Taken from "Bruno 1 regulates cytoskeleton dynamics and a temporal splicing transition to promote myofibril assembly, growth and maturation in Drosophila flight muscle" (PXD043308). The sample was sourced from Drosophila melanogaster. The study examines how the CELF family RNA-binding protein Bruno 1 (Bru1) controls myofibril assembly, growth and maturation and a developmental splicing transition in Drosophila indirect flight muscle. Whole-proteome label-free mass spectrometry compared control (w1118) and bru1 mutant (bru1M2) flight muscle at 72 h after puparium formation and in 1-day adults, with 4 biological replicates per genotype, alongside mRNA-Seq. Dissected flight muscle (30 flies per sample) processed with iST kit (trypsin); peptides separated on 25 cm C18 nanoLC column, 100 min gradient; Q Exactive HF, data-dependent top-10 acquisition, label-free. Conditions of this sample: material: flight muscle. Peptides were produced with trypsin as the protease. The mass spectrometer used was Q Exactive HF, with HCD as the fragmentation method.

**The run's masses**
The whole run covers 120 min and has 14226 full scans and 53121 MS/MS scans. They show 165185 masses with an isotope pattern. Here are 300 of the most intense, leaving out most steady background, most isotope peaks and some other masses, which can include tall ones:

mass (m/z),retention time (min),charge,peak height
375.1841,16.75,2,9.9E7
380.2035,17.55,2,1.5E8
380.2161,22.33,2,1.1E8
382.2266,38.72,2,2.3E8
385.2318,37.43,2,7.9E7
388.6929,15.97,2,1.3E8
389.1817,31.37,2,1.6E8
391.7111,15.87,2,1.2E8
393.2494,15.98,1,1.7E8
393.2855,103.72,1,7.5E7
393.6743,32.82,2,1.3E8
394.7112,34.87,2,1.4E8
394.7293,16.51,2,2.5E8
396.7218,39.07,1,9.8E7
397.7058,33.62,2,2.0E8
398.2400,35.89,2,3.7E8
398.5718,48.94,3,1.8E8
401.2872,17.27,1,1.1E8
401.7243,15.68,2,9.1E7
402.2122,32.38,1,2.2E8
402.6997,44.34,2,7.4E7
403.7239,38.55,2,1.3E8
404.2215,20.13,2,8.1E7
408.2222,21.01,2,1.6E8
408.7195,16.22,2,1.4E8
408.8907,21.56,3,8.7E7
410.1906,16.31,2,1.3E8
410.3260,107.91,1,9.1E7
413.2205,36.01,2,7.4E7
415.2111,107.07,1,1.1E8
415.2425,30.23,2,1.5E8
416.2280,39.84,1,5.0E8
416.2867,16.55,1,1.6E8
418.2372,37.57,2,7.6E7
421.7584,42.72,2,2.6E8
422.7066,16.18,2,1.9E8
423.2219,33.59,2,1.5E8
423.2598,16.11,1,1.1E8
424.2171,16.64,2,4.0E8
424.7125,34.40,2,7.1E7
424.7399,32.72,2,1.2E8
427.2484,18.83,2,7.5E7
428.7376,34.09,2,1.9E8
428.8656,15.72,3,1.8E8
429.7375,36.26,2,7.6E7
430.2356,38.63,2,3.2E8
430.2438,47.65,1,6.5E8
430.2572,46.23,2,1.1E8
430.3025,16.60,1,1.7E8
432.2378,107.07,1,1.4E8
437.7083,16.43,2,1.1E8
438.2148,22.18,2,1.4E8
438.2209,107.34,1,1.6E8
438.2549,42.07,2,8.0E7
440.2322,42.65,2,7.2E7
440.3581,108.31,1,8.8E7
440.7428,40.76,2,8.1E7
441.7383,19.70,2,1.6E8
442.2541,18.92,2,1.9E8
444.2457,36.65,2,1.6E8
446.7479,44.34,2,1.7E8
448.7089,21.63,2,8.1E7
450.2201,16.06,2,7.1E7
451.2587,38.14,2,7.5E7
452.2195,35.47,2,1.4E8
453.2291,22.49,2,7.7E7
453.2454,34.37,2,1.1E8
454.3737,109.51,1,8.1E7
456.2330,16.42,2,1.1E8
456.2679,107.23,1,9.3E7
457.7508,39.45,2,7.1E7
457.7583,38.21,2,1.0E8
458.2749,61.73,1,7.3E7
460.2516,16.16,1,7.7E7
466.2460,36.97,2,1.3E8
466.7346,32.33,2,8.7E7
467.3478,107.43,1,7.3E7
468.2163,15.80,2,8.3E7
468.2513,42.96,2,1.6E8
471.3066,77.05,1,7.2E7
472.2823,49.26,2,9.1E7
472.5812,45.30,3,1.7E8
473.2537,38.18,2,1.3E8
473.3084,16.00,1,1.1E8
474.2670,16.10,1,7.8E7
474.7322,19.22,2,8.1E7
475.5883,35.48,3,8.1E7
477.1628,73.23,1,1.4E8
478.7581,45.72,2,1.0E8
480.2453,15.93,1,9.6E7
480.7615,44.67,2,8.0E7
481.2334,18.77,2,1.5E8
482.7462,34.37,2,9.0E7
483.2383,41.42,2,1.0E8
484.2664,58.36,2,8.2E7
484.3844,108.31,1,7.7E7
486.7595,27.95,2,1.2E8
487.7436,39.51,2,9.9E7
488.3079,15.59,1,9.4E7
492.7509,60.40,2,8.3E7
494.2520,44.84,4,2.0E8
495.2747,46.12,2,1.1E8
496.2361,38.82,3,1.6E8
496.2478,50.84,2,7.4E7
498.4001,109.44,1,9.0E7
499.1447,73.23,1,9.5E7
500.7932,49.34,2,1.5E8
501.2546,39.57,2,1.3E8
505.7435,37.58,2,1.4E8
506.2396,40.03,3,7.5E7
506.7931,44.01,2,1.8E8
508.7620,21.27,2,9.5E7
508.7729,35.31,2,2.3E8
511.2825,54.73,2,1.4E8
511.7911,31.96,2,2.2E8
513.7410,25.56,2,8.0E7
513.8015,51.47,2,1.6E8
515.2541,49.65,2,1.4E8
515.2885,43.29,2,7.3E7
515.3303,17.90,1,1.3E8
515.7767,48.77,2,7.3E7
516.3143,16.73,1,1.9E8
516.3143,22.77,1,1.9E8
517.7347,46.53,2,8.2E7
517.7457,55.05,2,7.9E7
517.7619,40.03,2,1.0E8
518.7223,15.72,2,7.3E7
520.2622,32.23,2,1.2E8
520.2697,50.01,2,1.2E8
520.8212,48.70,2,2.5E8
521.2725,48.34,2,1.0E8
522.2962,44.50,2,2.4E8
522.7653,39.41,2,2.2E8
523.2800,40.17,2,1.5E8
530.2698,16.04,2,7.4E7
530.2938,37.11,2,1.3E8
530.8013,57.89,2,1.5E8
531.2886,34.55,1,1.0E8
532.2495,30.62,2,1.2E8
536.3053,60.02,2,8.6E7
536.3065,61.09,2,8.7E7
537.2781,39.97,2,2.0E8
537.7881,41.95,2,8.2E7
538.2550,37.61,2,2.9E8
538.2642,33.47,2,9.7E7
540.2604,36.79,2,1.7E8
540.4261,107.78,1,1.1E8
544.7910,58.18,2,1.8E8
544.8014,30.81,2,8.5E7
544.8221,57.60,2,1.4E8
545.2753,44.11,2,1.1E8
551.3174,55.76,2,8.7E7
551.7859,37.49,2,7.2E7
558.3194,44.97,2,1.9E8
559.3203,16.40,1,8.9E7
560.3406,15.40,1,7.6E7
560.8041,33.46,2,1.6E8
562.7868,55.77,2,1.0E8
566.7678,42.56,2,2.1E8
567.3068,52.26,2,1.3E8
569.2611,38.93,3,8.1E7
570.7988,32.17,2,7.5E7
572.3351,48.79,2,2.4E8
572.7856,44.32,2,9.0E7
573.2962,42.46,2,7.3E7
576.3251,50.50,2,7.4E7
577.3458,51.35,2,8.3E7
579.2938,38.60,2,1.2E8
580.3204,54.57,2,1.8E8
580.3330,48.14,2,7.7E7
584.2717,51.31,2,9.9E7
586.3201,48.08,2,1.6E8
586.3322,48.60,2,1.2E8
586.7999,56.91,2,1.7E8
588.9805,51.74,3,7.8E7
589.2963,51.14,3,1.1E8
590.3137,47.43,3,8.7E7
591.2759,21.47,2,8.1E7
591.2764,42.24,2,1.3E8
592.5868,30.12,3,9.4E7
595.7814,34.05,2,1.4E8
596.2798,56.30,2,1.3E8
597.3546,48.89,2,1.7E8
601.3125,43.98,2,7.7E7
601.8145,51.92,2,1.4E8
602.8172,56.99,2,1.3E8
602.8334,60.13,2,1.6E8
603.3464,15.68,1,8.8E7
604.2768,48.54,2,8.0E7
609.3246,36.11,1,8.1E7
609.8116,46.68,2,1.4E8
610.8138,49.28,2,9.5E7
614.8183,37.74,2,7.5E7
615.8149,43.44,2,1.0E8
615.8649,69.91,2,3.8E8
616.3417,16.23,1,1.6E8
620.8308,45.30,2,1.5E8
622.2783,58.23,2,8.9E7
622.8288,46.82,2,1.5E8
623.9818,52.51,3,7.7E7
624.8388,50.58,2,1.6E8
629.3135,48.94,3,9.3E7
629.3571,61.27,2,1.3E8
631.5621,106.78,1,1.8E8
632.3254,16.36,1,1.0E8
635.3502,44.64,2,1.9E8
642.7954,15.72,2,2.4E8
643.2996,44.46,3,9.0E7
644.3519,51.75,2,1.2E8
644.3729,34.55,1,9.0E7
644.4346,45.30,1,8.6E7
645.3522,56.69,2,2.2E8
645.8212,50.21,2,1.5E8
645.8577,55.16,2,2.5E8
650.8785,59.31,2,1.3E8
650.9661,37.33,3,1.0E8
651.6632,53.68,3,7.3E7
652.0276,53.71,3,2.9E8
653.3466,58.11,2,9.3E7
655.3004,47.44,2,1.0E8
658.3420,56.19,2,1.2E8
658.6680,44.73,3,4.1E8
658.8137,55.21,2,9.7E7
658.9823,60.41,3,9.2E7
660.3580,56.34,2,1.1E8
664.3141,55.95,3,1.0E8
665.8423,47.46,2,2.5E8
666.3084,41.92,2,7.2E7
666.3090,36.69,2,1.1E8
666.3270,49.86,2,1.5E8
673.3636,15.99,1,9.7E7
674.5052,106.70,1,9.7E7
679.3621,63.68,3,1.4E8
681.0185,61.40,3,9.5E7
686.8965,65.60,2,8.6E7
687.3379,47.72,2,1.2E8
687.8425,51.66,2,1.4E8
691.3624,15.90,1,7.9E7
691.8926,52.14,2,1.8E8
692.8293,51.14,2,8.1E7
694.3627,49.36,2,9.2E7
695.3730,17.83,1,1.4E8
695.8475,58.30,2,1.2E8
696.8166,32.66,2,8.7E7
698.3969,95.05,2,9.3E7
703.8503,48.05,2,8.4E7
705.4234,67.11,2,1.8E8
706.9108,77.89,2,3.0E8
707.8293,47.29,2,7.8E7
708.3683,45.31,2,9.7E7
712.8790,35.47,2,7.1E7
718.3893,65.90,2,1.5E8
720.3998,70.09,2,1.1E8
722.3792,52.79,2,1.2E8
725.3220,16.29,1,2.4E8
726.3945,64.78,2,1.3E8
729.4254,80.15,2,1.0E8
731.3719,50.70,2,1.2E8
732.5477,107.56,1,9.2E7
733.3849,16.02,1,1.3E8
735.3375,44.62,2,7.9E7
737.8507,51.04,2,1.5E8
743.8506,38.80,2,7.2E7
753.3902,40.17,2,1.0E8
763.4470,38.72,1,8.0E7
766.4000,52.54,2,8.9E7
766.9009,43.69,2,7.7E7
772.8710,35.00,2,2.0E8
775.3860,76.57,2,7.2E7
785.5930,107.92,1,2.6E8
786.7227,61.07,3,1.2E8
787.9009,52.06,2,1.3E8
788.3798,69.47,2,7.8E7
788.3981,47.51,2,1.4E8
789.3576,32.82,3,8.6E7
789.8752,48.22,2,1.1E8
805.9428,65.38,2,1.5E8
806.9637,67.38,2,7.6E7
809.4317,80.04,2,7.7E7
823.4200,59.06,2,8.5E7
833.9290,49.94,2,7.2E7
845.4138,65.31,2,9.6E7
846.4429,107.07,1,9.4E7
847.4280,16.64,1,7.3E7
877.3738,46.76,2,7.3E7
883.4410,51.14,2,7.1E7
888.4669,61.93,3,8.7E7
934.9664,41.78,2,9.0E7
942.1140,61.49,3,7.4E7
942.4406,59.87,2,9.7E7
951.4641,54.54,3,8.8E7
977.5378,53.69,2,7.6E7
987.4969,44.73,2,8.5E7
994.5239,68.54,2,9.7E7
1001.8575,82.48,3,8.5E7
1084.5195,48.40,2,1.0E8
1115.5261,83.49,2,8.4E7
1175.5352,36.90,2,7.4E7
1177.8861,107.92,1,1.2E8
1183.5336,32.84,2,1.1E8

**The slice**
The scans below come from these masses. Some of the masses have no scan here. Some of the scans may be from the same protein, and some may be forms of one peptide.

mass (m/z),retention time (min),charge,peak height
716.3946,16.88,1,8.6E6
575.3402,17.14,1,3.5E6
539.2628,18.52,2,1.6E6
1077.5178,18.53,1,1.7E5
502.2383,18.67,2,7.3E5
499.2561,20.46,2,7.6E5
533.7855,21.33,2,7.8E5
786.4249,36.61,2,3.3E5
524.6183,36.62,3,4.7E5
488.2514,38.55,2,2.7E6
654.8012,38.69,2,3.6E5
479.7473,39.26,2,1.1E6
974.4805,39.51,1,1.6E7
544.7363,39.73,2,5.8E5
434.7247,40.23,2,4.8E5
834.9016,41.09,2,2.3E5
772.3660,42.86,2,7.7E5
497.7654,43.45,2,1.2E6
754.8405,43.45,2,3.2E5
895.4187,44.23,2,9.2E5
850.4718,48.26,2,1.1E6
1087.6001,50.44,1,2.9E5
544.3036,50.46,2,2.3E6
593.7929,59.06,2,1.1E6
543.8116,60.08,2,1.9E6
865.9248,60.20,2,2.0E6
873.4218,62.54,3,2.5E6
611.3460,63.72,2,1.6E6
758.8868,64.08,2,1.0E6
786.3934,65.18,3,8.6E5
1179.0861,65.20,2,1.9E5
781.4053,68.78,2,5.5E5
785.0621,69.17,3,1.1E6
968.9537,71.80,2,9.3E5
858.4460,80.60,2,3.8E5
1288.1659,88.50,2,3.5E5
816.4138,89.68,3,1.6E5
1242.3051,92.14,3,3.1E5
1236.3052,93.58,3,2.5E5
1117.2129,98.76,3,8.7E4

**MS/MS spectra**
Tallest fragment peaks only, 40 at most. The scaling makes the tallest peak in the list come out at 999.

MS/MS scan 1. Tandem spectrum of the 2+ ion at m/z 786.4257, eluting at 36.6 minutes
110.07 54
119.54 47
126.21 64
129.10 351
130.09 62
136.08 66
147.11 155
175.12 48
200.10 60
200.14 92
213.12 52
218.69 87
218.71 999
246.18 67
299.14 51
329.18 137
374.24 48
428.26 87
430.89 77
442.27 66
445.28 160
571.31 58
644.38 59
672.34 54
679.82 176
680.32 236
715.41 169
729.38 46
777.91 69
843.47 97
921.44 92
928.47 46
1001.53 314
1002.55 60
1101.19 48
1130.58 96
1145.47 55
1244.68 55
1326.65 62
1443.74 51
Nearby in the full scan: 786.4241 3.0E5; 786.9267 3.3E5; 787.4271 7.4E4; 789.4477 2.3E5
Peak annotations: y1-H2O+ at 129.10, y1-NH3+ at 130.09, y1+ at 147.11, b2+ at 200.14, y2+ at 246.18, b3+ at 329.18, y3+ at 374.24, b4+ at 442.27, y4+ at 445.28, b5+ at 571.31, y6+ at 644.38, y7+ at 715.41, b7+ at 729.38, p-NH3++ at 777.91, y8+ at 843.47, b9+ at 928.47, y10+ at 1001.53, y11+ at 1130.58, b13+ at 1326.65, y14+ at 1443.74
Interpretation: KAELESAQAAQAQVK (99%)
Protein: N(Alpha)-acetyltransferase 15/16, isoform A (Naa15-16, Q9VWI2)

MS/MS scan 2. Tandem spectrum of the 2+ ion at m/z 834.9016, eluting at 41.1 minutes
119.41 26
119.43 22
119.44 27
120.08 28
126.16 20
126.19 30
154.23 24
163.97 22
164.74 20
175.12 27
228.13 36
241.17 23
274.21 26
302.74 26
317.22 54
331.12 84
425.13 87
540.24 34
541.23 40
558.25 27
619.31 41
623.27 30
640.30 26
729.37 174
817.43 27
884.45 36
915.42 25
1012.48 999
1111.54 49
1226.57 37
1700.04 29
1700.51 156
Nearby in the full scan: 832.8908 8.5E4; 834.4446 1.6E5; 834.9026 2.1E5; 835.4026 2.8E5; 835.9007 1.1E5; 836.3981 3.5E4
Peak annotations: y1+ at 175.12, b2+ at 228.13, internal TND at 331.12, b5-H2O+ at 540.24, b5-NH3+ at 541.23, b5+ at 558.25, b6-NH3+ at 640.30, y9+ at 729.37, y11+ at 915.42, y12+ at 1012.48, y13+ at 1111.54, b13+ at 1226.57
Interpretation: LNTNDVPADAGASGGGPR (90%)
Protein: Dosage compensation regulator mle (mle, P24785)

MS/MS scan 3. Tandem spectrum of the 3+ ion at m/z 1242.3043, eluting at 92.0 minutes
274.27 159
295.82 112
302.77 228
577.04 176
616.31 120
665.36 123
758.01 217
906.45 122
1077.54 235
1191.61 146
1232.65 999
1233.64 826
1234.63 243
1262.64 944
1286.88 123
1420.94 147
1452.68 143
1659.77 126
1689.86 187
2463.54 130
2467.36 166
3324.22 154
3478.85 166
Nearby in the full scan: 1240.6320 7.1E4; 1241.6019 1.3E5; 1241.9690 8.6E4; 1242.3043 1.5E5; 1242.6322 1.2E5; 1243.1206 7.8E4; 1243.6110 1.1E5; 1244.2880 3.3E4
Peak annotations: y6+ at 665.36, b8+ at 906.45, b11+ at 1191.61, y11+ at 1232.65, b12+ at 1262.64, y15+ at 1689.86
Interpretation: VDVLQVHDVDAAPSLDM[+15.9949]VLNETIPVLEEYVQAGK via the M+2 peak (60%)
Protein: GH17980p (Dmel\CG3397, Q9VGF1), if the peptide is right

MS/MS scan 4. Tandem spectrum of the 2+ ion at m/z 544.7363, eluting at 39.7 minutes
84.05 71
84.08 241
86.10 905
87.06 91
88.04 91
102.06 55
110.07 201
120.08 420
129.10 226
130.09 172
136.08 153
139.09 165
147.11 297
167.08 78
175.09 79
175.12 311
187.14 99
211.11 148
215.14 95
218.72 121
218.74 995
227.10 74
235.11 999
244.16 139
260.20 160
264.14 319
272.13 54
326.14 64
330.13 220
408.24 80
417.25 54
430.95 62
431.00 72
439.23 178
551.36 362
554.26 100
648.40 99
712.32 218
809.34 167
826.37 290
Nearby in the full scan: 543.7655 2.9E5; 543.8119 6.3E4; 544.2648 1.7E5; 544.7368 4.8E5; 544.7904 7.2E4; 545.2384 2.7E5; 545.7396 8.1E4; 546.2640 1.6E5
Peak annotations: imm. N at 87.06, a1+ at 88.04, imm. F at 120.08, imm. Y at 136.08, y1+ at 175.12, a2+ at 235.11, y3+ at 439.23, y4+ at 554.26, y6+ at 712.32, y7-NH3+ at 809.34, y7+ at 826.37
Interpretation: DFNGTDYTR (85%)
Protein: DNA topoisomerase 2 (Top2, P15348)

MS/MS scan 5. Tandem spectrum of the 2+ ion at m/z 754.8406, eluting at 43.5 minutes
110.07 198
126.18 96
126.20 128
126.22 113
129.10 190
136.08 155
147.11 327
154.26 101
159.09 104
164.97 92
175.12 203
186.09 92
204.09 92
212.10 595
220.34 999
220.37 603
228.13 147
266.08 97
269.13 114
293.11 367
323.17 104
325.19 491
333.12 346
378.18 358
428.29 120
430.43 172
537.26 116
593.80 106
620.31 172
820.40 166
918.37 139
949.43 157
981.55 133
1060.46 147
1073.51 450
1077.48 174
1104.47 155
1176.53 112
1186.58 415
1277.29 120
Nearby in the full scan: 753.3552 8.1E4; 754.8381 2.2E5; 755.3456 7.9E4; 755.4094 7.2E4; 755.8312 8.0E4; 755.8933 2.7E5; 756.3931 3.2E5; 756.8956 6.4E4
Peak annotations: y1-H2O+ at 129.10, y1+ at 147.11, b2+ at 186.09, b3-CH4SO+ at 269.13, b3+ at 333.12, y3+ at 378.18, y5+ at 620.31, y8+ at 949.43, y9-NH3+ at 1060.46, y9+ at 1077.48
Interpretation: ANM[+15.9949]VQEAEEIC[+57.0215]AK (99%)
Protein: N(Alpha)-acetyltransferase 15/16, isoform A (Naa15-16, Q9VWI2)

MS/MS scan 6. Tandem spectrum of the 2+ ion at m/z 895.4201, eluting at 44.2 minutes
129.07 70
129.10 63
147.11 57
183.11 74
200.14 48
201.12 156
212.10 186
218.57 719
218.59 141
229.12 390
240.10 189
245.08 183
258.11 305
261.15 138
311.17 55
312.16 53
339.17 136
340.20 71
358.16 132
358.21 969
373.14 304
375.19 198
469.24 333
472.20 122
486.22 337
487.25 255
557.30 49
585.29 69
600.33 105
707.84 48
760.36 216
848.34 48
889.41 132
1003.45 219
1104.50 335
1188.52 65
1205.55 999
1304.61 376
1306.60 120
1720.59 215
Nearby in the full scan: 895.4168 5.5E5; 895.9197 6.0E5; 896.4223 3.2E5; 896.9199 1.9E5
Peak annotations: y1-H2O+ at 129.10, y1+ at 147.11, a2+ at 201.12, internal PN at 212.10, b2+ at 229.12, internal EQ-H2O at 240.10, internal DE at 245.08, internal EQ at 258.11, y2+ at 261.15, y3-H2O+ at 340.20, b3+ at 358.16, y3+ at 358.21, internal DEQ at 373.14, y4-H2O+ at 469.24, internal DEQV at 472.20, b4+ at 486.22, y4+ at 487.25, b5+ at 585.29, y5+ at 600.33, y12-H2O++ at 707.84, y6+ at 760.36, y7+ at 889.41, y8+ at 1003.45, y9+ at 1104.50, y10-NH3+ at 1188.52, y10+ at 1205.55, y11+ at 1304.61
Interpretation: LDEQVTTNEC[+57.0215]IEPNK (99%)
Protein: Glycylpeptide N-tetradecanoyltransferase (Nmt, O61613)

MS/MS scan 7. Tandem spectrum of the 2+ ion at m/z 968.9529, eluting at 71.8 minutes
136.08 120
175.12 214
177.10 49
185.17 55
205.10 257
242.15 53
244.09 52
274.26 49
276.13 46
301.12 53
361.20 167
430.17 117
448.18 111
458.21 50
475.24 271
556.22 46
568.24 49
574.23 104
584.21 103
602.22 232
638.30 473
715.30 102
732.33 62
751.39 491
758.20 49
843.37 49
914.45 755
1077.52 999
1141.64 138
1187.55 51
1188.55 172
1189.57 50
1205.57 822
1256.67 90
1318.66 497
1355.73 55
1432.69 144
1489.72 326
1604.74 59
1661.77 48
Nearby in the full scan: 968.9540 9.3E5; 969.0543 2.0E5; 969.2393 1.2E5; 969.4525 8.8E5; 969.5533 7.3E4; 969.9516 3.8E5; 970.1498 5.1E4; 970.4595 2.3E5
Peak annotations: imm. Y at 136.08, y1+ at 175.12, a2+ at 177.10, b2+ at 205.10, internal LQ at 242.15, internal AGD at 244.09, b3+ at 276.13, internal GAGD at 301.12, y2+ at 361.20, b5-H2O+ at 430.17, b5+ at 448.18, y3-NH3+ at 458.21, y3+ at 475.24, b7-NH3+ at 602.22, y4+ at 638.30, b8-NH3+ at 715.30, b8+ at 732.33, y5+ at 751.39, y6+ at 914.45, y7+ at 1077.52, y8-NH3+ at 1188.55, y8+ at 1205.57, y9+ at 1318.66, y10+ at 1432.69, y11+ at 1489.72, y12+ at 1604.74, y13+ at 1661.77
Interpretation: FGAGDGNLQYYLYNWR (99%)
Protein: Glycylpeptide N-tetradecanoyltransferase (Nmt, O61613)

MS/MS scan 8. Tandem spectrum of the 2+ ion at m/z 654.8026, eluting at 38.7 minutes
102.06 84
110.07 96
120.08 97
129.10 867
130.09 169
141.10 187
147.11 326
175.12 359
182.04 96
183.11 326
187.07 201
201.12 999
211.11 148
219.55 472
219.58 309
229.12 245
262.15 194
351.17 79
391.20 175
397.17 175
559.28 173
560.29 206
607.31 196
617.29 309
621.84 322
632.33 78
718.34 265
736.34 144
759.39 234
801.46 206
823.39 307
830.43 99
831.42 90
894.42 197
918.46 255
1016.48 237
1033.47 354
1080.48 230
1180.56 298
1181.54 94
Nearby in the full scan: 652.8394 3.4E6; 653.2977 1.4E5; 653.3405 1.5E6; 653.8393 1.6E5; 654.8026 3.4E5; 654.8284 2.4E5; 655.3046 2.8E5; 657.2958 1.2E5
Peak annotations: a1+ at 102.06, y1-H2O+ at 129.10, y1-NH3+ at 130.09, y1+ at 147.11, a2+ at 201.12, b2-H2O+ at 211.11, b2+ at 229.12, b4-H2O+ at 397.17, y5+ at 607.31, y6-H2O+ at 718.34, y6+ at 736.34, y7-CH4SO+ at 759.39, y7+ at 823.39, y8-CH4SO+ at 830.43, y8+ at 894.42, y10-CH4SO+ at 1016.48, y10+ at 1080.48
Interpretation: EVADASEAM[+15.9949]LEK (99%)
Protein: Glycylpeptide N-tetradecanoyltransferase (Nmt, O61613)
Probably co-isolated: KFDSLTPEESR (2+), giving y1+ at 175.12, y2+ at 262.15, b3+ at 391.20, y5+ at 617.29, y7+ at 831.42, b8+ at 918.46, y9+ at 1033.47

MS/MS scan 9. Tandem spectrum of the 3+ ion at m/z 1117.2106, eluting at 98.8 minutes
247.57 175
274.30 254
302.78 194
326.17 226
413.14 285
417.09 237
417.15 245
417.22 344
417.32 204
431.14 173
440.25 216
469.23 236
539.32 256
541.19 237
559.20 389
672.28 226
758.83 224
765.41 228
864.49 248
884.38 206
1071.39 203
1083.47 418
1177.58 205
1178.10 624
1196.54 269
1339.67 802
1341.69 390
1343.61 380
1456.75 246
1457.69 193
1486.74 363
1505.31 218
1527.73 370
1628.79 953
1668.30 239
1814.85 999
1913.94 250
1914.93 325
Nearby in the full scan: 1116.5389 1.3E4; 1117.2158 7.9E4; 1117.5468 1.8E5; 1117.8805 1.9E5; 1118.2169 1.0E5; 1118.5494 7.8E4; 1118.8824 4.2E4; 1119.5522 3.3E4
Peak annotations: internal PVE at 326.17, b4-H2O+ at 413.14, b4+ at 431.14, internal PASAL at 440.25, y3+ at 469.23, internal PASALV at 539.32, b6-H2O+ at 541.19, b6+ at 559.20, b7+ at 672.28, y6+ at 884.38, y8+ at 1083.47, y9+ at 1196.54, y23++ at 1339.67, y10+ at 1343.61, y12+ at 1527.73, y13+ at 1628.79, y14+ at 1814.85, y15+ at 1913.94
Interpretation: EDADAGIPVEPASALVWTALFLAQHYDYMR (90%)
Protein: N(Alpha)-acetyltransferase 15/16, isoform A (Naa15-16, Q9VWI2)

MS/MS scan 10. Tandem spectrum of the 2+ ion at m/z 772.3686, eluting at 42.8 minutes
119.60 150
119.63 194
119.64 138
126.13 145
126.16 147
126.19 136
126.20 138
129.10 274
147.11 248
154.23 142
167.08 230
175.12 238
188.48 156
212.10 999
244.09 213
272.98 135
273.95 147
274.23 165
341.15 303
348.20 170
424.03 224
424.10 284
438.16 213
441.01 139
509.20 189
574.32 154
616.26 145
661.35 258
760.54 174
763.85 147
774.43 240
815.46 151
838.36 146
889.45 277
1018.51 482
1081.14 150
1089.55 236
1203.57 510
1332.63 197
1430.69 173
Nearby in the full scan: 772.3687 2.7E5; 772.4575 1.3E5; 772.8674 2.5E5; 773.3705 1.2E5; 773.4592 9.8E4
Peak annotations: y1-H2O+ at 129.10, y1+ at 147.11, b2+ at 212.10, internal NE at 244.09, b3+ at 341.15, b4-NH3+ at 438.16, b5-NH3+ at 509.20, y5+ at 574.32, y6+ at 661.35, p-NH3++ at 763.85, y7+ at 774.43, y8+ at 889.45, y9+ at 1018.51, y10+ at 1089.55, y11+ at 1203.57, y12+ at 1332.63
Interpretation: PNENAEDLSGQELK (98%)
Protein: Glycylpeptide N-tetradecanoyltransferase (Nmt, O61613)

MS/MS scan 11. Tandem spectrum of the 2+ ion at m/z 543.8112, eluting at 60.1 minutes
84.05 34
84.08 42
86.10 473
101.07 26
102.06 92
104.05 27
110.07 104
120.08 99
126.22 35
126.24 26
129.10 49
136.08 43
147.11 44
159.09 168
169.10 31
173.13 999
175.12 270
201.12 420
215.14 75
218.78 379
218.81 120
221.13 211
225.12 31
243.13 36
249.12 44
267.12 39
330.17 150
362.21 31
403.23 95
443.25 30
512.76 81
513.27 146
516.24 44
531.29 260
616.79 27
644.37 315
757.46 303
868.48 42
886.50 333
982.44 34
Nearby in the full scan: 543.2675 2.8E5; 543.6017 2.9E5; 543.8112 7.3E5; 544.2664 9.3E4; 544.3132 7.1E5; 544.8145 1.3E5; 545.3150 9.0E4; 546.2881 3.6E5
Peak annotations: imm. E-H2O at 84.05, imm. L/I at 86.10, imm. Q at 101.07, imm. E at 102.06, a2+ at 173.13, y1+ at 175.12, b2+ at 201.12, internal LE-CO at 215.14, internal LE-H2O at 225.12, internal LE at 243.13, b3+ at 330.17, y3+ at 403.23, b4+ at 443.25, y4+ at 531.29, y5+ at 644.37, y6+ at 757.46, y7-H2O+ at 868.48, y7+ at 886.50
Interpretation: SLELLQLDR (85%); or ISELIQQQK (15%)
Another sequence also explains some of the peaks.
Protein: GH17980p (Dmel\CG3397, Q9VGF1)

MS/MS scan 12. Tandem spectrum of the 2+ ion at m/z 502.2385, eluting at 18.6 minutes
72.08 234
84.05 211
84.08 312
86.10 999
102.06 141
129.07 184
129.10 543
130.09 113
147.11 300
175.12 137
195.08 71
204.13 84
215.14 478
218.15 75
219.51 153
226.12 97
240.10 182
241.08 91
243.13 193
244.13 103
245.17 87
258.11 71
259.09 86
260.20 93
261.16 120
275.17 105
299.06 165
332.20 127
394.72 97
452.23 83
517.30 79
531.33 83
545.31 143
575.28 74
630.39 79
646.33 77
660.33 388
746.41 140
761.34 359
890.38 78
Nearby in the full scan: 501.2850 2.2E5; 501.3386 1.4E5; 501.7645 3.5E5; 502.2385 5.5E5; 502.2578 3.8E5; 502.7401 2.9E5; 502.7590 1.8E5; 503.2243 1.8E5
Peak annotations: imm. E-H2O at 84.05, imm. K-NH3 at 84.08, imm. L/I at 86.10, imm. E at 102.06, internal AG at 129.07, y1-H2O+ at 129.10, y1-NH3+ at 130.09, y1+ at 147.11, y2+ at 204.13, a2+ at 215.14, internal EAG-H2O at 240.10, b2+ at 243.13, y3-NH3+ at 244.13, internal EAG at 258.11, y3+ at 261.16, y4+ at 332.20, y6+ at 575.28, y8+ at 761.34, y9+ at 890.38
Interpretation: LEDANEAGGK (99%)
Protein: DNA topoisomerase 2 (Top2, P15348)

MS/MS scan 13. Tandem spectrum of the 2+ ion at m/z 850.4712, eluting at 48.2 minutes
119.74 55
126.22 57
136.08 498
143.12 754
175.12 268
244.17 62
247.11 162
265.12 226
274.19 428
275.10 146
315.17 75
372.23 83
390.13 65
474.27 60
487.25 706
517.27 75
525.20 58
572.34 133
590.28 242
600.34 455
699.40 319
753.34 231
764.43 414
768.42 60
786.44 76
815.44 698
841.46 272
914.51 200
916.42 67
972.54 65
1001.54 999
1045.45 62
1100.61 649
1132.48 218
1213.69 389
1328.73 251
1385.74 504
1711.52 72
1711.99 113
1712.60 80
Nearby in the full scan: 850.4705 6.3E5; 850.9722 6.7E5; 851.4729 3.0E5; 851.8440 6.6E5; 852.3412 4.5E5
Peak annotations: b6+ at 699.40, b7-H2O+ at 768.42, b7+ at 786.44, p-H2O++ at 841.46, y9+ at 914.51, y10+ at 1001.54
Interpretation: KKAELESAQAAQAQVK (40%)
Protein: N(Alpha)-acetyltransferase 15/16, isoform A (Naa15-16, Q9VWI2), if the peptide is right

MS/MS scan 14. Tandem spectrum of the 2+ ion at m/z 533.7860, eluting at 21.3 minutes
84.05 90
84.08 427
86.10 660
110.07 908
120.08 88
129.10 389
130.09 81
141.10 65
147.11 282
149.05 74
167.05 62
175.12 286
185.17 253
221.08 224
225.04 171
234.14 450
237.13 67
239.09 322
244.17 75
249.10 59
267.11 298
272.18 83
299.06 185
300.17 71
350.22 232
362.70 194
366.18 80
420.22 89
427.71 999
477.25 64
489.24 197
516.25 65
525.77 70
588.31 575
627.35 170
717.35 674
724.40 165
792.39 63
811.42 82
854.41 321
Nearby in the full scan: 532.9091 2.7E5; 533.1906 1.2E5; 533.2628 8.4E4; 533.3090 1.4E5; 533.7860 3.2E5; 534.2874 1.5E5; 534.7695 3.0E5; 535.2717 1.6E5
Peak annotations: imm. E-H2O at 84.05, imm. L/I at 86.10, imm. H at 110.07, y1+ at 175.12, a2+ at 185.17, internal VH at 237.13, internal HE-H2O at 249.10, internal HE at 267.11, b3+ at 350.22, internal VHE at 366.18, y7++ at 427.71, y8++ at 477.25, y4+ at 489.24, y5+ at 588.31, y6+ at 717.35, y7+ at 854.41
Interpretation: IVHEVANER (99%)
Protein: DNA topoisomerase 2 (Top2, P15348)

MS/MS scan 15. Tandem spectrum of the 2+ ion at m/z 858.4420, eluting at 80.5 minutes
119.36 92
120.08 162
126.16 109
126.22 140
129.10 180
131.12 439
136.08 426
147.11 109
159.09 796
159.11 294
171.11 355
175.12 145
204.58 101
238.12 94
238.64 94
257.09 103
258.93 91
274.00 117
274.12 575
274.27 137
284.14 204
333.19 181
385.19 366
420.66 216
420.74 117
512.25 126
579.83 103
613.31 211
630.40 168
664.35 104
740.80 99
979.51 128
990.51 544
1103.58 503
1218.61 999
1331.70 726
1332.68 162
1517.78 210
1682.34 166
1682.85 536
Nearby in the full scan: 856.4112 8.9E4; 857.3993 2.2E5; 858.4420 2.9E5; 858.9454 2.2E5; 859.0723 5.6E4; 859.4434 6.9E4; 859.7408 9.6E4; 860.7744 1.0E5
Peak annotations: imm. W at 159.09, a2+ at 171.11, y1+ at 175.12, internal PW at 284.14, y3+ at 333.19, b3+ at 385.19, internal PWLD at 512.25, b5+ at 613.31, y6+ at 630.40, y9+ at 990.51, y10+ at 1103.58, y11+ at 1218.61, y12+ at 1331.70, y13+ at 1517.78
Interpretation: TPWLDLMNDALISAR (99%)
Protein: Glycylpeptide N-tetradecanoyltransferase (Nmt, O61613)

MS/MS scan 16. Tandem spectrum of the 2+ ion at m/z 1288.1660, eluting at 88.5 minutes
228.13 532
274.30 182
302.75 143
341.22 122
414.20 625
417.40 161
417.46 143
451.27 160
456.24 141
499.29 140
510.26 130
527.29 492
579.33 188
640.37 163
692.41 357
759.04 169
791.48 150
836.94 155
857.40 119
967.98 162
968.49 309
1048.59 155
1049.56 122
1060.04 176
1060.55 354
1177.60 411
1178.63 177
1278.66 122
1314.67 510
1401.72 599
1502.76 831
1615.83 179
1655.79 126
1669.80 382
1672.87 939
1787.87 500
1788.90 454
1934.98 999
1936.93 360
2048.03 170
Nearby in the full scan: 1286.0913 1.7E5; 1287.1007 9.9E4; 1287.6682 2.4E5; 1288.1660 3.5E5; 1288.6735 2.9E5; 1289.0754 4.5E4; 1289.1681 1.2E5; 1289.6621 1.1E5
Peak annotations: b2+ at 228.13, b3+ at 341.22, internal NLDA at 414.20, y3+ at 451.27, b4+ at 456.24, a5+ at 499.29, b5-NH3+ at 510.26, b5+ at 527.29, y4+ at 579.33, b6+ at 640.37, y5+ at 692.41, y6+ at 791.48, y14++ at 836.94, y16++ at 967.98, y8+ at 1048.59, y18++ at 1060.04, y18++ isotope at 1060.55, y9+ at 1177.60, p-H2O++ at 1278.66, y10+ at 1314.67, y11+ at 1401.72, y12+ at 1502.76, y13+ at 1615.83, y14+ at 1672.87, y15+ at 1787.87, y16+ at 1934.98, y17+ at 2048.03
Interpretation: INLDAIFDGLTSHEQEVLQYLR via the M+1 peak (99%)
Protein: GH17980p (Dmel\CG3397, Q9VGF1)

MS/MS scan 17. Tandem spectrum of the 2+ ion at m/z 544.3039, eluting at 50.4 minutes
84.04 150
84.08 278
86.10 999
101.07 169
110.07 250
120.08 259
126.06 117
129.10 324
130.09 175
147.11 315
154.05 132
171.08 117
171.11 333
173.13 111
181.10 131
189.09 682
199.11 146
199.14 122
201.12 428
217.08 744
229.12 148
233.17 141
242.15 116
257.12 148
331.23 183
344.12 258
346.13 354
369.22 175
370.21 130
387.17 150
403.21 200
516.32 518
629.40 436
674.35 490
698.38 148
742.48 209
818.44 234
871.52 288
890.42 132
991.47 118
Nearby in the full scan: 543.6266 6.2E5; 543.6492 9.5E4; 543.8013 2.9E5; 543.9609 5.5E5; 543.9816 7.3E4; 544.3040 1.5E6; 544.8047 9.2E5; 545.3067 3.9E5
Peak annotations: imm. E-H2O at 84.04, imm. K-NH3 at 84.08, imm. L/I at 86.10, imm. Q at 101.07, y1-H2O+ at 129.10, y1-NH3+ at 130.09, y1+ at 147.11, internal LG at 171.11, a2+ at 189.09, b2+ at 217.08, internal GQA at 257.12, y3+ at 331.23, b3+ at 346.13, internal LGQA at 370.21, y5+ at 516.32, y6+ at 629.40, y7+ at 742.48, y8+ at 871.52
Interpretation: SEELLGQALK (99%)
Protein: GH17980p (Dmel\CG3397, Q9VGF1)

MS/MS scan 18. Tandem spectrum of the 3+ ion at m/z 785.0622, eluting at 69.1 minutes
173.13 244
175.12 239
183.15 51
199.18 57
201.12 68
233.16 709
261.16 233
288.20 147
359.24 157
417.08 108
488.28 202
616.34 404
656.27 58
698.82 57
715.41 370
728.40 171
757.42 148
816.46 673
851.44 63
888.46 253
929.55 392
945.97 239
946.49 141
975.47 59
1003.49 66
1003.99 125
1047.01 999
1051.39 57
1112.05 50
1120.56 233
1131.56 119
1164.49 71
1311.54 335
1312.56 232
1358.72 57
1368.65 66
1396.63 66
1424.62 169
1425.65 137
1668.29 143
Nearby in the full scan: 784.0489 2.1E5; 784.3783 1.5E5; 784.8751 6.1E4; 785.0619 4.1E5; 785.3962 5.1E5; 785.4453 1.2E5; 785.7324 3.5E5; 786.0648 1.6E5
Peak annotations: internal TV-CO at 173.13, y1+ at 175.12, internal TV at 201.12, a2+ at 233.16, b2+ at 261.16, y2+ at 288.20, y3+ at 359.24, y4+ at 488.28, y5+ at 616.34, b11++ at 656.27, y6+ at 715.41, y13++ at 757.42, y7+ at 816.46, y15++ at 888.46, y8+ at 929.55, y16++ at 945.97, y17++ at 1003.49, y17++ isotope at 1003.99, y18++ at 1047.01, y19++ at 1120.56, b11+ at 1311.54, a12+ at 1396.63, b12+ at 1424.62
Interpretation: LFSDDFDREEGILTVQEAIR (99%)
Protein: GH17980p (Dmel\CG3397, Q9VGF1)

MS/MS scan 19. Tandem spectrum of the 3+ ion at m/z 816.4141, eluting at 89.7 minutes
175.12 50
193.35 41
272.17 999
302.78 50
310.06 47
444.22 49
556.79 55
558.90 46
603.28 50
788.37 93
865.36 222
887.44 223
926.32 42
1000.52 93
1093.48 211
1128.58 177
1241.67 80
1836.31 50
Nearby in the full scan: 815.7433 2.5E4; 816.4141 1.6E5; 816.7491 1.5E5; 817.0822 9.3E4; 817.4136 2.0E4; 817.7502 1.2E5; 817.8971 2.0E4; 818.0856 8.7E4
Peak annotations: y1+ at 175.12, y2+ at 272.17, b7++ at 444.22, y5+ at 603.28, b6+ at 788.37, y7+ at 865.36, b7+ at 887.44, b8+ at 1000.52, y9+ at 1093.48, b9+ at 1128.58, b10+ at 1241.67
Interpretation: FIDHQFVLQLLDLFDSEDPR (99%)
Protein: a variant or close relative of Widerborst, isoform H (wdb, A0A6F7R657)

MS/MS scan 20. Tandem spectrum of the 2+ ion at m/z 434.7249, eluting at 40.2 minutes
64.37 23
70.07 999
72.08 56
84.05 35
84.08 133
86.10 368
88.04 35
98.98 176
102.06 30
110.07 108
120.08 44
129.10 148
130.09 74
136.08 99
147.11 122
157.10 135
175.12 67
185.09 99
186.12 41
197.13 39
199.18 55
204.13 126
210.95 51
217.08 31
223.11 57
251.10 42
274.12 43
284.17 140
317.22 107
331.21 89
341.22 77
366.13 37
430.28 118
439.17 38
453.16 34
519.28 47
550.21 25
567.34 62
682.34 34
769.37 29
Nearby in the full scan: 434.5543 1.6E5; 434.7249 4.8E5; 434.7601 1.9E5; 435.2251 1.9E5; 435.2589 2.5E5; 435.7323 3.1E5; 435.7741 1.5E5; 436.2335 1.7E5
Peak annotations: imm. V at 72.08, a1+ at 88.04, imm. H at 110.07, y1+ at 175.12, a2+ at 274.12, y5++ at 284.17, y3+ at 331.21, y4+ at 430.28, b3+ at 439.17, y5+ at 567.34
Interpretation: DWHVGVR (95%)
Protein: Glycylpeptide N-tetradecanoyltransferase (Nmt, O61613)

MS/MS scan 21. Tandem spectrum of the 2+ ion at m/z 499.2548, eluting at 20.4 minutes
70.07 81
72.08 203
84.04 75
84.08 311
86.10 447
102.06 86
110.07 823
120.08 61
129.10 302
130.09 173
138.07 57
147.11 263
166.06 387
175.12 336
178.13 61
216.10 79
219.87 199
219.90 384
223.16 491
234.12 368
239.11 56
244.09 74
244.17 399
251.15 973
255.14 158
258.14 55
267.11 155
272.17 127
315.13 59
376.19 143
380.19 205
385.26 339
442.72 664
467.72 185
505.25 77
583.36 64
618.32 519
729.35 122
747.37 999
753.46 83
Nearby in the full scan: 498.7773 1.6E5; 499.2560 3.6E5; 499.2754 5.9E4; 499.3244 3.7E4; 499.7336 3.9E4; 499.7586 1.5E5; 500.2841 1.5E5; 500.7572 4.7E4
Peak annotations: imm. E-H2O at 84.04, imm. L/I at 86.10, imm. E at 102.06, imm. H at 110.07, y1+ at 175.12, a2+ at 223.16, internal HE-CO at 239.11, b2+ at 251.15, internal HE at 267.11, y3+ at 376.19, b3+ at 380.19, y7++ at 442.72, y5+ at 618.32, y6-H2O+ at 729.35, y6+ at 747.37
Interpretation: LHELESNR (99%)
Protein: Widerborst, isoform H (wdb, A0A6F7R657)

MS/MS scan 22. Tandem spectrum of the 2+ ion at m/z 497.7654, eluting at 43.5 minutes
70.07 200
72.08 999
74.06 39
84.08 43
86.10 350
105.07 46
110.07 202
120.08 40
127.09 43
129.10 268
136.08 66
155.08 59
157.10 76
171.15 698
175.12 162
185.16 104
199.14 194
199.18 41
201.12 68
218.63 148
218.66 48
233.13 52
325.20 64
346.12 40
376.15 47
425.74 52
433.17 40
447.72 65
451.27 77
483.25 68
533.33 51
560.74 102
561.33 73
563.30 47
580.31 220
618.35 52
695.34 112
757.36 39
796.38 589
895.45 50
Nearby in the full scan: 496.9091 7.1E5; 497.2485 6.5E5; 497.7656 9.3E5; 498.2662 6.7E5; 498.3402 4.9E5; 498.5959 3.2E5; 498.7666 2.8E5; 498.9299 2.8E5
Peak annotations: imm. V at 72.08, imm. T at 74.06, imm. L/I at 86.10, imm. Y at 136.08, a2+ at 171.15, y1+ at 175.12, b2+ at 199.14, internal VT at 201.12, internal TDE at 346.12, y3+ at 451.27, y4+ at 580.31, y5+ at 695.34, y6+ at 796.38, y7+ at 895.45
Interpretation: VVTDEYLR (99%)
Protein: N(Alpha)-acetyltransferase 15/16, isoform A (Naa15-16, Q9VWI2)

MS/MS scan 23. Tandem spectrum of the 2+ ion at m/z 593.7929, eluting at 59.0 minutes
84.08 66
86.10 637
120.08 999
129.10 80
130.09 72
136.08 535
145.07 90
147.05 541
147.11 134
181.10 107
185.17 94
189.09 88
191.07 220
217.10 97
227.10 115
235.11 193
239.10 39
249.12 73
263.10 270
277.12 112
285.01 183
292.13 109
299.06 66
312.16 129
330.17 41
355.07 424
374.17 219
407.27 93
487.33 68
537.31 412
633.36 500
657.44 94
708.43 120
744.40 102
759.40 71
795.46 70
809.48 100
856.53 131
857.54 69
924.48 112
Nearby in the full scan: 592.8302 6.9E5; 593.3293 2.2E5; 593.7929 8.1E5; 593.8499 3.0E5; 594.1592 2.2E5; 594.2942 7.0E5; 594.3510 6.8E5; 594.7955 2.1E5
Peak annotations: imm. K-NH3 at 84.08, imm. L/I at 86.10, imm. F at 120.08, y1-H2O+ at 129.10, y1-NH3+ at 130.09, imm. Y at 136.08, y1+ at 147.11, internal PE at 227.10, a2+ at 235.11, internal EF-CO at 249.12, b2+ at 263.10, internal EF at 277.12, internal YQ at 292.13, internal PEF at 374.17, y3+ at 407.27, y5+ at 633.36, y6-NH3+ at 744.40, y7+ at 924.48
Interpretation: FDYQPEFLK (98%)
Protein: Glycylpeptide N-tetradecanoyltransferase (Nmt, O61613)

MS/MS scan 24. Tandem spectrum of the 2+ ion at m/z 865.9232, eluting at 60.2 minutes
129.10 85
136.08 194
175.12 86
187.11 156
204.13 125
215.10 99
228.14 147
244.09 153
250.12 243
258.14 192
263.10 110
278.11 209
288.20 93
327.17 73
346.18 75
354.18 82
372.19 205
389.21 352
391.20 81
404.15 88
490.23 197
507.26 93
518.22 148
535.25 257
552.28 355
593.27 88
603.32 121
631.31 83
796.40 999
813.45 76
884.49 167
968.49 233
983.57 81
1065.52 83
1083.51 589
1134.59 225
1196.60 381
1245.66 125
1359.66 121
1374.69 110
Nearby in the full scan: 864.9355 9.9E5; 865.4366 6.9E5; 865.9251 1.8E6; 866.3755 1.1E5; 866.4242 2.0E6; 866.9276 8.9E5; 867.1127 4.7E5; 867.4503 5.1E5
Peak annotations: y1-H2O+ at 129.10, imm. Y at 136.08, y2-NH3+ at 187.11, y2+ at 204.13, internal IN at 228.14, internal NY-CO at 250.12, b3+ at 258.14, internal NY at 278.11, b4-H2O+ at 354.18, b4+ at 372.19, y4+ at 389.21, internal INY at 391.20, a5+ at 507.26, b5-NH3+ at 518.22, b5+ at 535.25, y5+ at 552.28, internal PFYGQ at 593.27, b6-NH3+ at 631.31, y7+ at 796.40, y9+ at 968.49, y10+ at 1083.51, y11+ at 1196.60, y12+ at 1359.66
Interpretation: SGINYIDTAPFYGQGK (99%)
Protein: GH17980p (Dmel\CG3397, Q9VGF1)

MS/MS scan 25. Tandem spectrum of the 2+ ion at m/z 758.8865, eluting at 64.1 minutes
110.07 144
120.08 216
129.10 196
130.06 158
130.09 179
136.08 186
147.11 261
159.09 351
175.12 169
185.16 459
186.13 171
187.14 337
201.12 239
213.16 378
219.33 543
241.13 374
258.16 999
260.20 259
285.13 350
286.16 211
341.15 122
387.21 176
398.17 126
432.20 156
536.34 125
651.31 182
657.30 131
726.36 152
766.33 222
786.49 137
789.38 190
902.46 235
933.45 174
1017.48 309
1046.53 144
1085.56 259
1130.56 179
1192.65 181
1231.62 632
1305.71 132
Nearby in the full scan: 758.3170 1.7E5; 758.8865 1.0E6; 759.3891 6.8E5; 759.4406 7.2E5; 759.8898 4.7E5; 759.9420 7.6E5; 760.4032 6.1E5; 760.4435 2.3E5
Peak annotations: y1-H2O+ at 129.10, y1-NH3+ at 130.09, y1+ at 147.11, imm. W at 159.09, a2+ at 258.16, y2+ at 260.20, b2+ at 286.16, b3+ at 387.21, y7+ at 789.38, y8+ at 902.46, y9+ at 1017.48, y10+ at 1130.56, y11+ at 1231.62
Interpretation: WVTLDLNDANDLK (99%)
Protein: Glycylpeptide N-tetradecanoyltransferase (Nmt, O61613)

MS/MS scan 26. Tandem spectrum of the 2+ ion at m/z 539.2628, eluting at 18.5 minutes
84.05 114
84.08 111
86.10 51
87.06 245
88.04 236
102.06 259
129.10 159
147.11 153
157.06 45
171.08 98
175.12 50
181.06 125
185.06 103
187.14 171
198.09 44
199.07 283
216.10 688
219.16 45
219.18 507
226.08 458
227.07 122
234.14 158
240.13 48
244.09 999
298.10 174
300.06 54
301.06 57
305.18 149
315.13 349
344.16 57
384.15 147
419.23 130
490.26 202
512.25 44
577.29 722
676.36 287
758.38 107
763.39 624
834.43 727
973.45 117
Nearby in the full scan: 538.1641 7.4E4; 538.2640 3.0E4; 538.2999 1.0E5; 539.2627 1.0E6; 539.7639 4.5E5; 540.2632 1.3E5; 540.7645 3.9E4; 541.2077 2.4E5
Peak annotations: imm. E-H2O at 84.05, imm. K-NH3 at 84.08, a1+ at 87.06, imm. E at 102.06, y1-H2O+ at 129.10, y1+ at 147.11, a2+ at 216.10, b2-H2O+ at 226.08, b2-NH3+ at 227.07, y2+ at 234.14, b2+ at 244.09, b3-NH3+ at 298.10, y3+ at 305.18, b3+ at 315.13, internal SANA at 344.16, b4-H2O+ at 384.15, y4+ at 419.23, y5+ at 490.26, y6+ at 577.29, y7+ at 676.36, y8+ at 763.39, y9+ at 834.43
Interpretation: NEASVSANASK (99%)
Protein: Glycylpeptide N-tetradecanoyltransferase (Nmt, O61613)

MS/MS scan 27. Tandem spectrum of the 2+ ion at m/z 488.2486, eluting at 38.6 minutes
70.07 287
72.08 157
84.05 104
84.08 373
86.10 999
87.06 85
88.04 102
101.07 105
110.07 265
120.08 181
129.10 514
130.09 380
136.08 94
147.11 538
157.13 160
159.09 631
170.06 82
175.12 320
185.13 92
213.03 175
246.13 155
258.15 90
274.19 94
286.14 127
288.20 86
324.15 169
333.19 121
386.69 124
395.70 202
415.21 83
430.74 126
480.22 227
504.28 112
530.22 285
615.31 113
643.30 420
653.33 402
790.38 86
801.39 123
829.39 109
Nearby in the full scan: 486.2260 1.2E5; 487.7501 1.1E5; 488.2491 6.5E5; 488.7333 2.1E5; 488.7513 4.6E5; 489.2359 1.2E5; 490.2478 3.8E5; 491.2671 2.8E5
Peak annotations: imm. E-H2O at 84.05, imm. K-NH3 at 84.08, imm. L/I at 86.10, a1+ at 88.04, y1-H2O+ at 129.10, y1-NH3+ at 130.09, y1+ at 147.11, imm. W at 159.09, y2+ at 333.19, y6++ at 430.74, b4+ at 530.22, a5+ at 615.31, b5+ at 643.30, a6+ at 801.39, b6+ at 829.39
Interpretation: DREELWK (60%)
Protein: Widerborst, isoform H (wdb, A0A6F7R657), if the peptide is right

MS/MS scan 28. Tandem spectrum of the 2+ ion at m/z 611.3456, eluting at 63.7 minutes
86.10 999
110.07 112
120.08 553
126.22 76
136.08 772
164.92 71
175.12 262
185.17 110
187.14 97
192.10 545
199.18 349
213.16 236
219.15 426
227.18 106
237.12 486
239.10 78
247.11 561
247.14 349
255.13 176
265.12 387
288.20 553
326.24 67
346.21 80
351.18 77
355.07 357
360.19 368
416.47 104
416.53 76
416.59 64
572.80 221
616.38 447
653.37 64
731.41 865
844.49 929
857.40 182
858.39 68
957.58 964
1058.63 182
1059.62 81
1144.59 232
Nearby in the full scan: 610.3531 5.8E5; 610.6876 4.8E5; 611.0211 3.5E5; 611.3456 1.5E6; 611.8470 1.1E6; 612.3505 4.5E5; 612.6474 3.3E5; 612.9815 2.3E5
Peak annotations: imm. L/I at 86.10, imm. Y at 136.08, y1+ at 175.12, internal LL-CO at 199.18, internal LL at 227.18, a2+ at 237.12, b2-H2O+ at 247.11, b2+ at 265.12, y2+ at 288.20, b3-H2O+ at 360.19, y5+ at 616.38, y6+ at 731.41, y7+ at 844.49, y8+ at 957.58, y9+ at 1058.63
Interpretation: YTLLDNTLLR (99%)
Protein: GH17980p (Dmel\CG3397, Q9VGF1)

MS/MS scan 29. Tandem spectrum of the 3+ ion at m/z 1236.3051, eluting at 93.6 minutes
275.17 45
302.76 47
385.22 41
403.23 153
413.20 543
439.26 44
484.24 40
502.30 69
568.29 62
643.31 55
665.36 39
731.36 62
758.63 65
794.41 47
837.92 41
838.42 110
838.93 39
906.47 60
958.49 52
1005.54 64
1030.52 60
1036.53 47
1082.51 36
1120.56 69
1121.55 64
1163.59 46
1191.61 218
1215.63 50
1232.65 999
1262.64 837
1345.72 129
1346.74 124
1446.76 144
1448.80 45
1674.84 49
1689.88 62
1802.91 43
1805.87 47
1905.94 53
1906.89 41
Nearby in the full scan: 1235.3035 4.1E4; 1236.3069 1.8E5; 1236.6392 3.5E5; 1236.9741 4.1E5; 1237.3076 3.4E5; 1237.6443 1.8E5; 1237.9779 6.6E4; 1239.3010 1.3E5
Peak annotations: y3+ at 275.17, y4-H2O+ at 385.22, y4+ at 403.23, internal PSLD at 413.20, internal PVLE at 439.26, y5+ at 502.30, y10++ at 568.29, internal PSLDMV at 643.31, y6+ at 665.36, internal PVLEEY at 731.36, y7+ at 794.41, b16++ at 837.92, b8+ at 906.47, b9+ at 1005.54, y9+ at 1036.53, b10+ at 1120.56, b11+ at 1191.61, y11-NH3+ at 1215.63, y11+ at 1232.65, b12+ at 1262.64, y12+ at 1345.72, y13+ at 1446.76, b16+ at 1674.84, y15+ at 1689.88, b17+ at 1805.87
Interpretation: VDVLQVHDVDAAPSLDMVLNETIPVLEEYVQAGK (99%)
Protein: GH17980p (Dmel\CG3397, Q9VGF1)

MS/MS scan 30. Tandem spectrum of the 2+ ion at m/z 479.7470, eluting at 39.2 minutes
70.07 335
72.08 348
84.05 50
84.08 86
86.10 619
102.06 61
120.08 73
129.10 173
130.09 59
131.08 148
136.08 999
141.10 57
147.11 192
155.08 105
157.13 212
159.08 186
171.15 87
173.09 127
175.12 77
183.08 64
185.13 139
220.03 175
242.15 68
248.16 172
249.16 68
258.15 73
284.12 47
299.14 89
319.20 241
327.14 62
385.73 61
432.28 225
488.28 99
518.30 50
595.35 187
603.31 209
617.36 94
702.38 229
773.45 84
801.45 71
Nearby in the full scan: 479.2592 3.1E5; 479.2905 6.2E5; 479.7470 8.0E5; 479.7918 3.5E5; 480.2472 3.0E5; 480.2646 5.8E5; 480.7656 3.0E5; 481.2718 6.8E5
Peak annotations: imm. E-H2O at 84.05, imm. K-NH3 at 84.08, imm. L/I at 86.10, a1+ at 102.06, y1-H2O+ at 129.10, y1-NH3+ at 130.09, imm. Y at 136.08, y1+ at 147.11, internal IA-CO at 157.13, a2+ at 173.09, b2-H2O+ at 183.08, internal IA at 185.13, y2+ at 248.16, internal YY-CO at 299.14, y3+ at 319.20, internal YY at 327.14, y4+ at 432.28, y5+ at 595.35
Interpretation: EAYYIATK (99%)
Protein: GH17980p (Dmel\CG3397, Q9VGF1)
Probably co-isolated: SAVVDEAIR (2+), giving b2+ at 159.08, y1+ at 175.12, b3+ at 258.15, y4+ at 488.28, y5+ at 603.31, y6+ at 702.38, y7+ at 801.45

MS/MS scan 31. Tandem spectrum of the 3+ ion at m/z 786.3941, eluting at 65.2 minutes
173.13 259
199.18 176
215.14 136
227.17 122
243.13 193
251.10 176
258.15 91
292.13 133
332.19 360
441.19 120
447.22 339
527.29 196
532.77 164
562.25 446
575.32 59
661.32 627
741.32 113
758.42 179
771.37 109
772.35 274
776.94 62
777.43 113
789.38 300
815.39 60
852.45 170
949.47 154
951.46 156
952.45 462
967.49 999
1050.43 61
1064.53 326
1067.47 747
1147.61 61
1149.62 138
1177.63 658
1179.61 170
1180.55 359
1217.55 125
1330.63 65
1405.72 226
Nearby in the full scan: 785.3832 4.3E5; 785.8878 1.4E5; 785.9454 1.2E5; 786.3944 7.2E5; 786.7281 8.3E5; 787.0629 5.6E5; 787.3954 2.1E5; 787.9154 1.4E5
Peak annotations: a2+ at 199.18, b2+ at 227.17, y2-NH3+ at 258.15, internal YQ at 292.13, y3+ at 332.19, internal PLDD at 441.19, y4+ at 447.22, b4+ at 527.29, b9++ at 532.77, y5+ at 562.25, y6+ at 661.32, y7-H2O+ at 771.37, y7-NH3+ at 772.35, y7+ at 789.38, b7+ at 852.45, b8-H2O+ at 949.47, y8+ at 952.45, b8+ at 967.49, y9-NH3+ at 1050.43, b9+ at 1064.53, y9+ at 1067.47, b10+ at 1177.63, y10+ at 1180.55, b12+ at 1405.72
Interpretation: LIYHPLDDPLLDYQVDDGQK (99%)
Protein: DNA topoisomerase 2 (Top2, P15348)

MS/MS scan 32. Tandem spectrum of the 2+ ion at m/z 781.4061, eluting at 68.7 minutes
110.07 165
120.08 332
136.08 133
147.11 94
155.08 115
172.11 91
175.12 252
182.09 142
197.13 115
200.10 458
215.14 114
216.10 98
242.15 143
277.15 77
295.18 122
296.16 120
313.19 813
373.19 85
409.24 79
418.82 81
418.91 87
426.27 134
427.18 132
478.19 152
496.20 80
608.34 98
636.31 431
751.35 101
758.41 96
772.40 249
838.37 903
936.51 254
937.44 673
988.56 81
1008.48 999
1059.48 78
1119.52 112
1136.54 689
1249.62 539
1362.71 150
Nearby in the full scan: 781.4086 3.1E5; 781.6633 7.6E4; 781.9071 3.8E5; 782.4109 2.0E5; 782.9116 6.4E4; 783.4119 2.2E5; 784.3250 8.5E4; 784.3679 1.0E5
Peak annotations: a2+ at 172.11, y1+ at 175.12, b2-H2O+ at 182.09, b2+ at 200.10, internal LQ at 242.15, b3-H2O+ at 295.18, b3-NH3+ at 296.16, b3+ at 313.19, b4-NH3+ at 409.24, b4+ at 426.27, b6-NH3+ at 608.34, y6+ at 636.31, y7+ at 751.35, p-H2O++ at 772.40, y8+ at 838.37, y9+ at 937.44, y10+ at 1008.48, y11-NH3+ at 1119.52, y11+ at 1136.54, y12+ at 1249.62, y13+ at 1362.71
Interpretation: QALLQAVSDAMASTR (99%)
Protein: Glycylpeptide N-tetradecanoyltransferase (Nmt, O61613)

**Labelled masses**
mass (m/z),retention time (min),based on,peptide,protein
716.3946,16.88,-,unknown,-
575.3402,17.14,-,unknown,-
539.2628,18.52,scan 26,NEASVSANASK,Nmt
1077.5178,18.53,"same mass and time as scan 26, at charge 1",NEASVSANASK,Nmt
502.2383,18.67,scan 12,LEDANEAGGK,Top2
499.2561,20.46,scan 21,LHELESNR,wdb
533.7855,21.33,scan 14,IVHEVANER,Top2
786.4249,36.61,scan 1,KAELESAQAAQAQVK,Naa15-16
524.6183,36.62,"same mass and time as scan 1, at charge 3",KAELESAQAAQAQVK,Naa15-16
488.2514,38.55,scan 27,DREELWK (uncertain),"wdb, if the peptide is right"
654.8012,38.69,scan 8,EVADASEAM[+15.9949]LEK,Nmt
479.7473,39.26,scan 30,EAYYIATK,GH17980p (Q9VGF1)
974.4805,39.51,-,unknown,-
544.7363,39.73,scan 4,DFNGTDYTR,Top2
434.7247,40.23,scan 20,DWHVGVR,Nmt
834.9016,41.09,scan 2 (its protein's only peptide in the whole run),LNTNDVPADAGASGGGPR,mle (rests on one peptide)
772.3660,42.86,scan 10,PNENAEDLSGQELK,Nmt
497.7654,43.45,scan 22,VVTDEYLR,Naa15-16
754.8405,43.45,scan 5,ANM[+15.9949]VQEAEEIC[+57.0215]AK,Naa15-16
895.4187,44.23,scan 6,LDEQVTTNEC[+57.0215]IEPNK,Nmt
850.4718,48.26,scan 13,KKAELESAQAAQAQVK (only a guess),"Naa15-16, if the peptide is right"
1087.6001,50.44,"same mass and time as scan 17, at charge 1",SEELLGQALK,GH17980p (Q9VGF1)
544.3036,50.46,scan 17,SEELLGQALK,GH17980p (Q9VGF1)
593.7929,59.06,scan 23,FDYQPEFLK,Nmt
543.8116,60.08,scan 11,SLELLQLDR,GH17980p (Q9VGF1)
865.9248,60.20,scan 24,SGINYIDTAPFYGQGK,GH17980p (Q9VGF1)
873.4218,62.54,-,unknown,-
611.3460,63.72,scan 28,YTLLDNTLLR,GH17980p (Q9VGF1)
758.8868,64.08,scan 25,WVTLDLNDANDLK,Nmt
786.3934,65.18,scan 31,LIYHPLDDPLLDYQVDDGQK,Top2
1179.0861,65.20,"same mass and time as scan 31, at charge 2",LIYHPLDDPLLDYQVDDGQK,Top2
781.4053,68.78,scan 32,QALLQAVSDAMASTR,Nmt
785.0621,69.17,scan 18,LFSDDFDREEGILTVQEAIR,GH17980p (Q9VGF1)
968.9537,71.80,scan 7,FGAGDGNLQYYLYNWR,Nmt
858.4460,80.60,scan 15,TPWLDLMNDALISAR,Nmt
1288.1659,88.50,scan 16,INLDAIFDGLTSHEQEVLQYLR via the M+1 peak,GH17980p (Q9VGF1)
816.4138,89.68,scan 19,FIDHQFVLQLLDLFDSEDPR,a variant or close relative of wdb
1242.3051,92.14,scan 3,VDVLQVHDVDAAPSLDM[+15.9949]VLNETIPVLEEYVQAGK via the M+2 peak (uncertain),"GH17980p (Q9VGF1), if the peptide is right"
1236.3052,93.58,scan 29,VDVLQVHDVDAAPSLDMVLNETIPVLEEYVQAGK,GH17980p (Q9VGF1)
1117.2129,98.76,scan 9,EDADAGIPVEPASALVWTALFLAQHYDYMR,Naa15-16

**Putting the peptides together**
- Scans 1, 5, 9 and 22: 4 peptides of N(Alpha)-acetyltransferase 15/16, isoform A (Naa15-16, Q9VWI2). These scans cover residues 308-315, 362-391, 458-470 and 608-622 of its 890 residues. Scan 13 may belong here too.
- Scans 4, 12, 14 and 31: 4 peptides of DNA topoisomerase 2 (Top2, P15348). These scans cover residues 189-197, 269-277, 421-430 and 796-815 of its 1447 residues.
- Scans 6, 7, 8, 10, 15, 20, 23, 25, 26 and 32: 10 peptides of Glycylpeptide N-tetradecanoyltransferase (Nmt, O61613). These scans cover residues 2-15, 20-31, 60-85, 102-116, 134-146, 166-174, 185-191, 405-419 and 443-458 of its 472 residues.
- Scans 11, 16, 17, 18, 24, 28, 29 and 30: 8 peptides of GH17980p (Dmel\CG3397, Q9VGF1). These scans cover residues 47-92, 97-104, 130-172, 206-215 and 300-321 of its 342 residues. Scan 3 may belong here too.
- Scans 19 and 21: 2 peptides of Widerborst, isoform H (wdb, A0A6F7R657) or of its close relatives. Scan 27 may belong here too.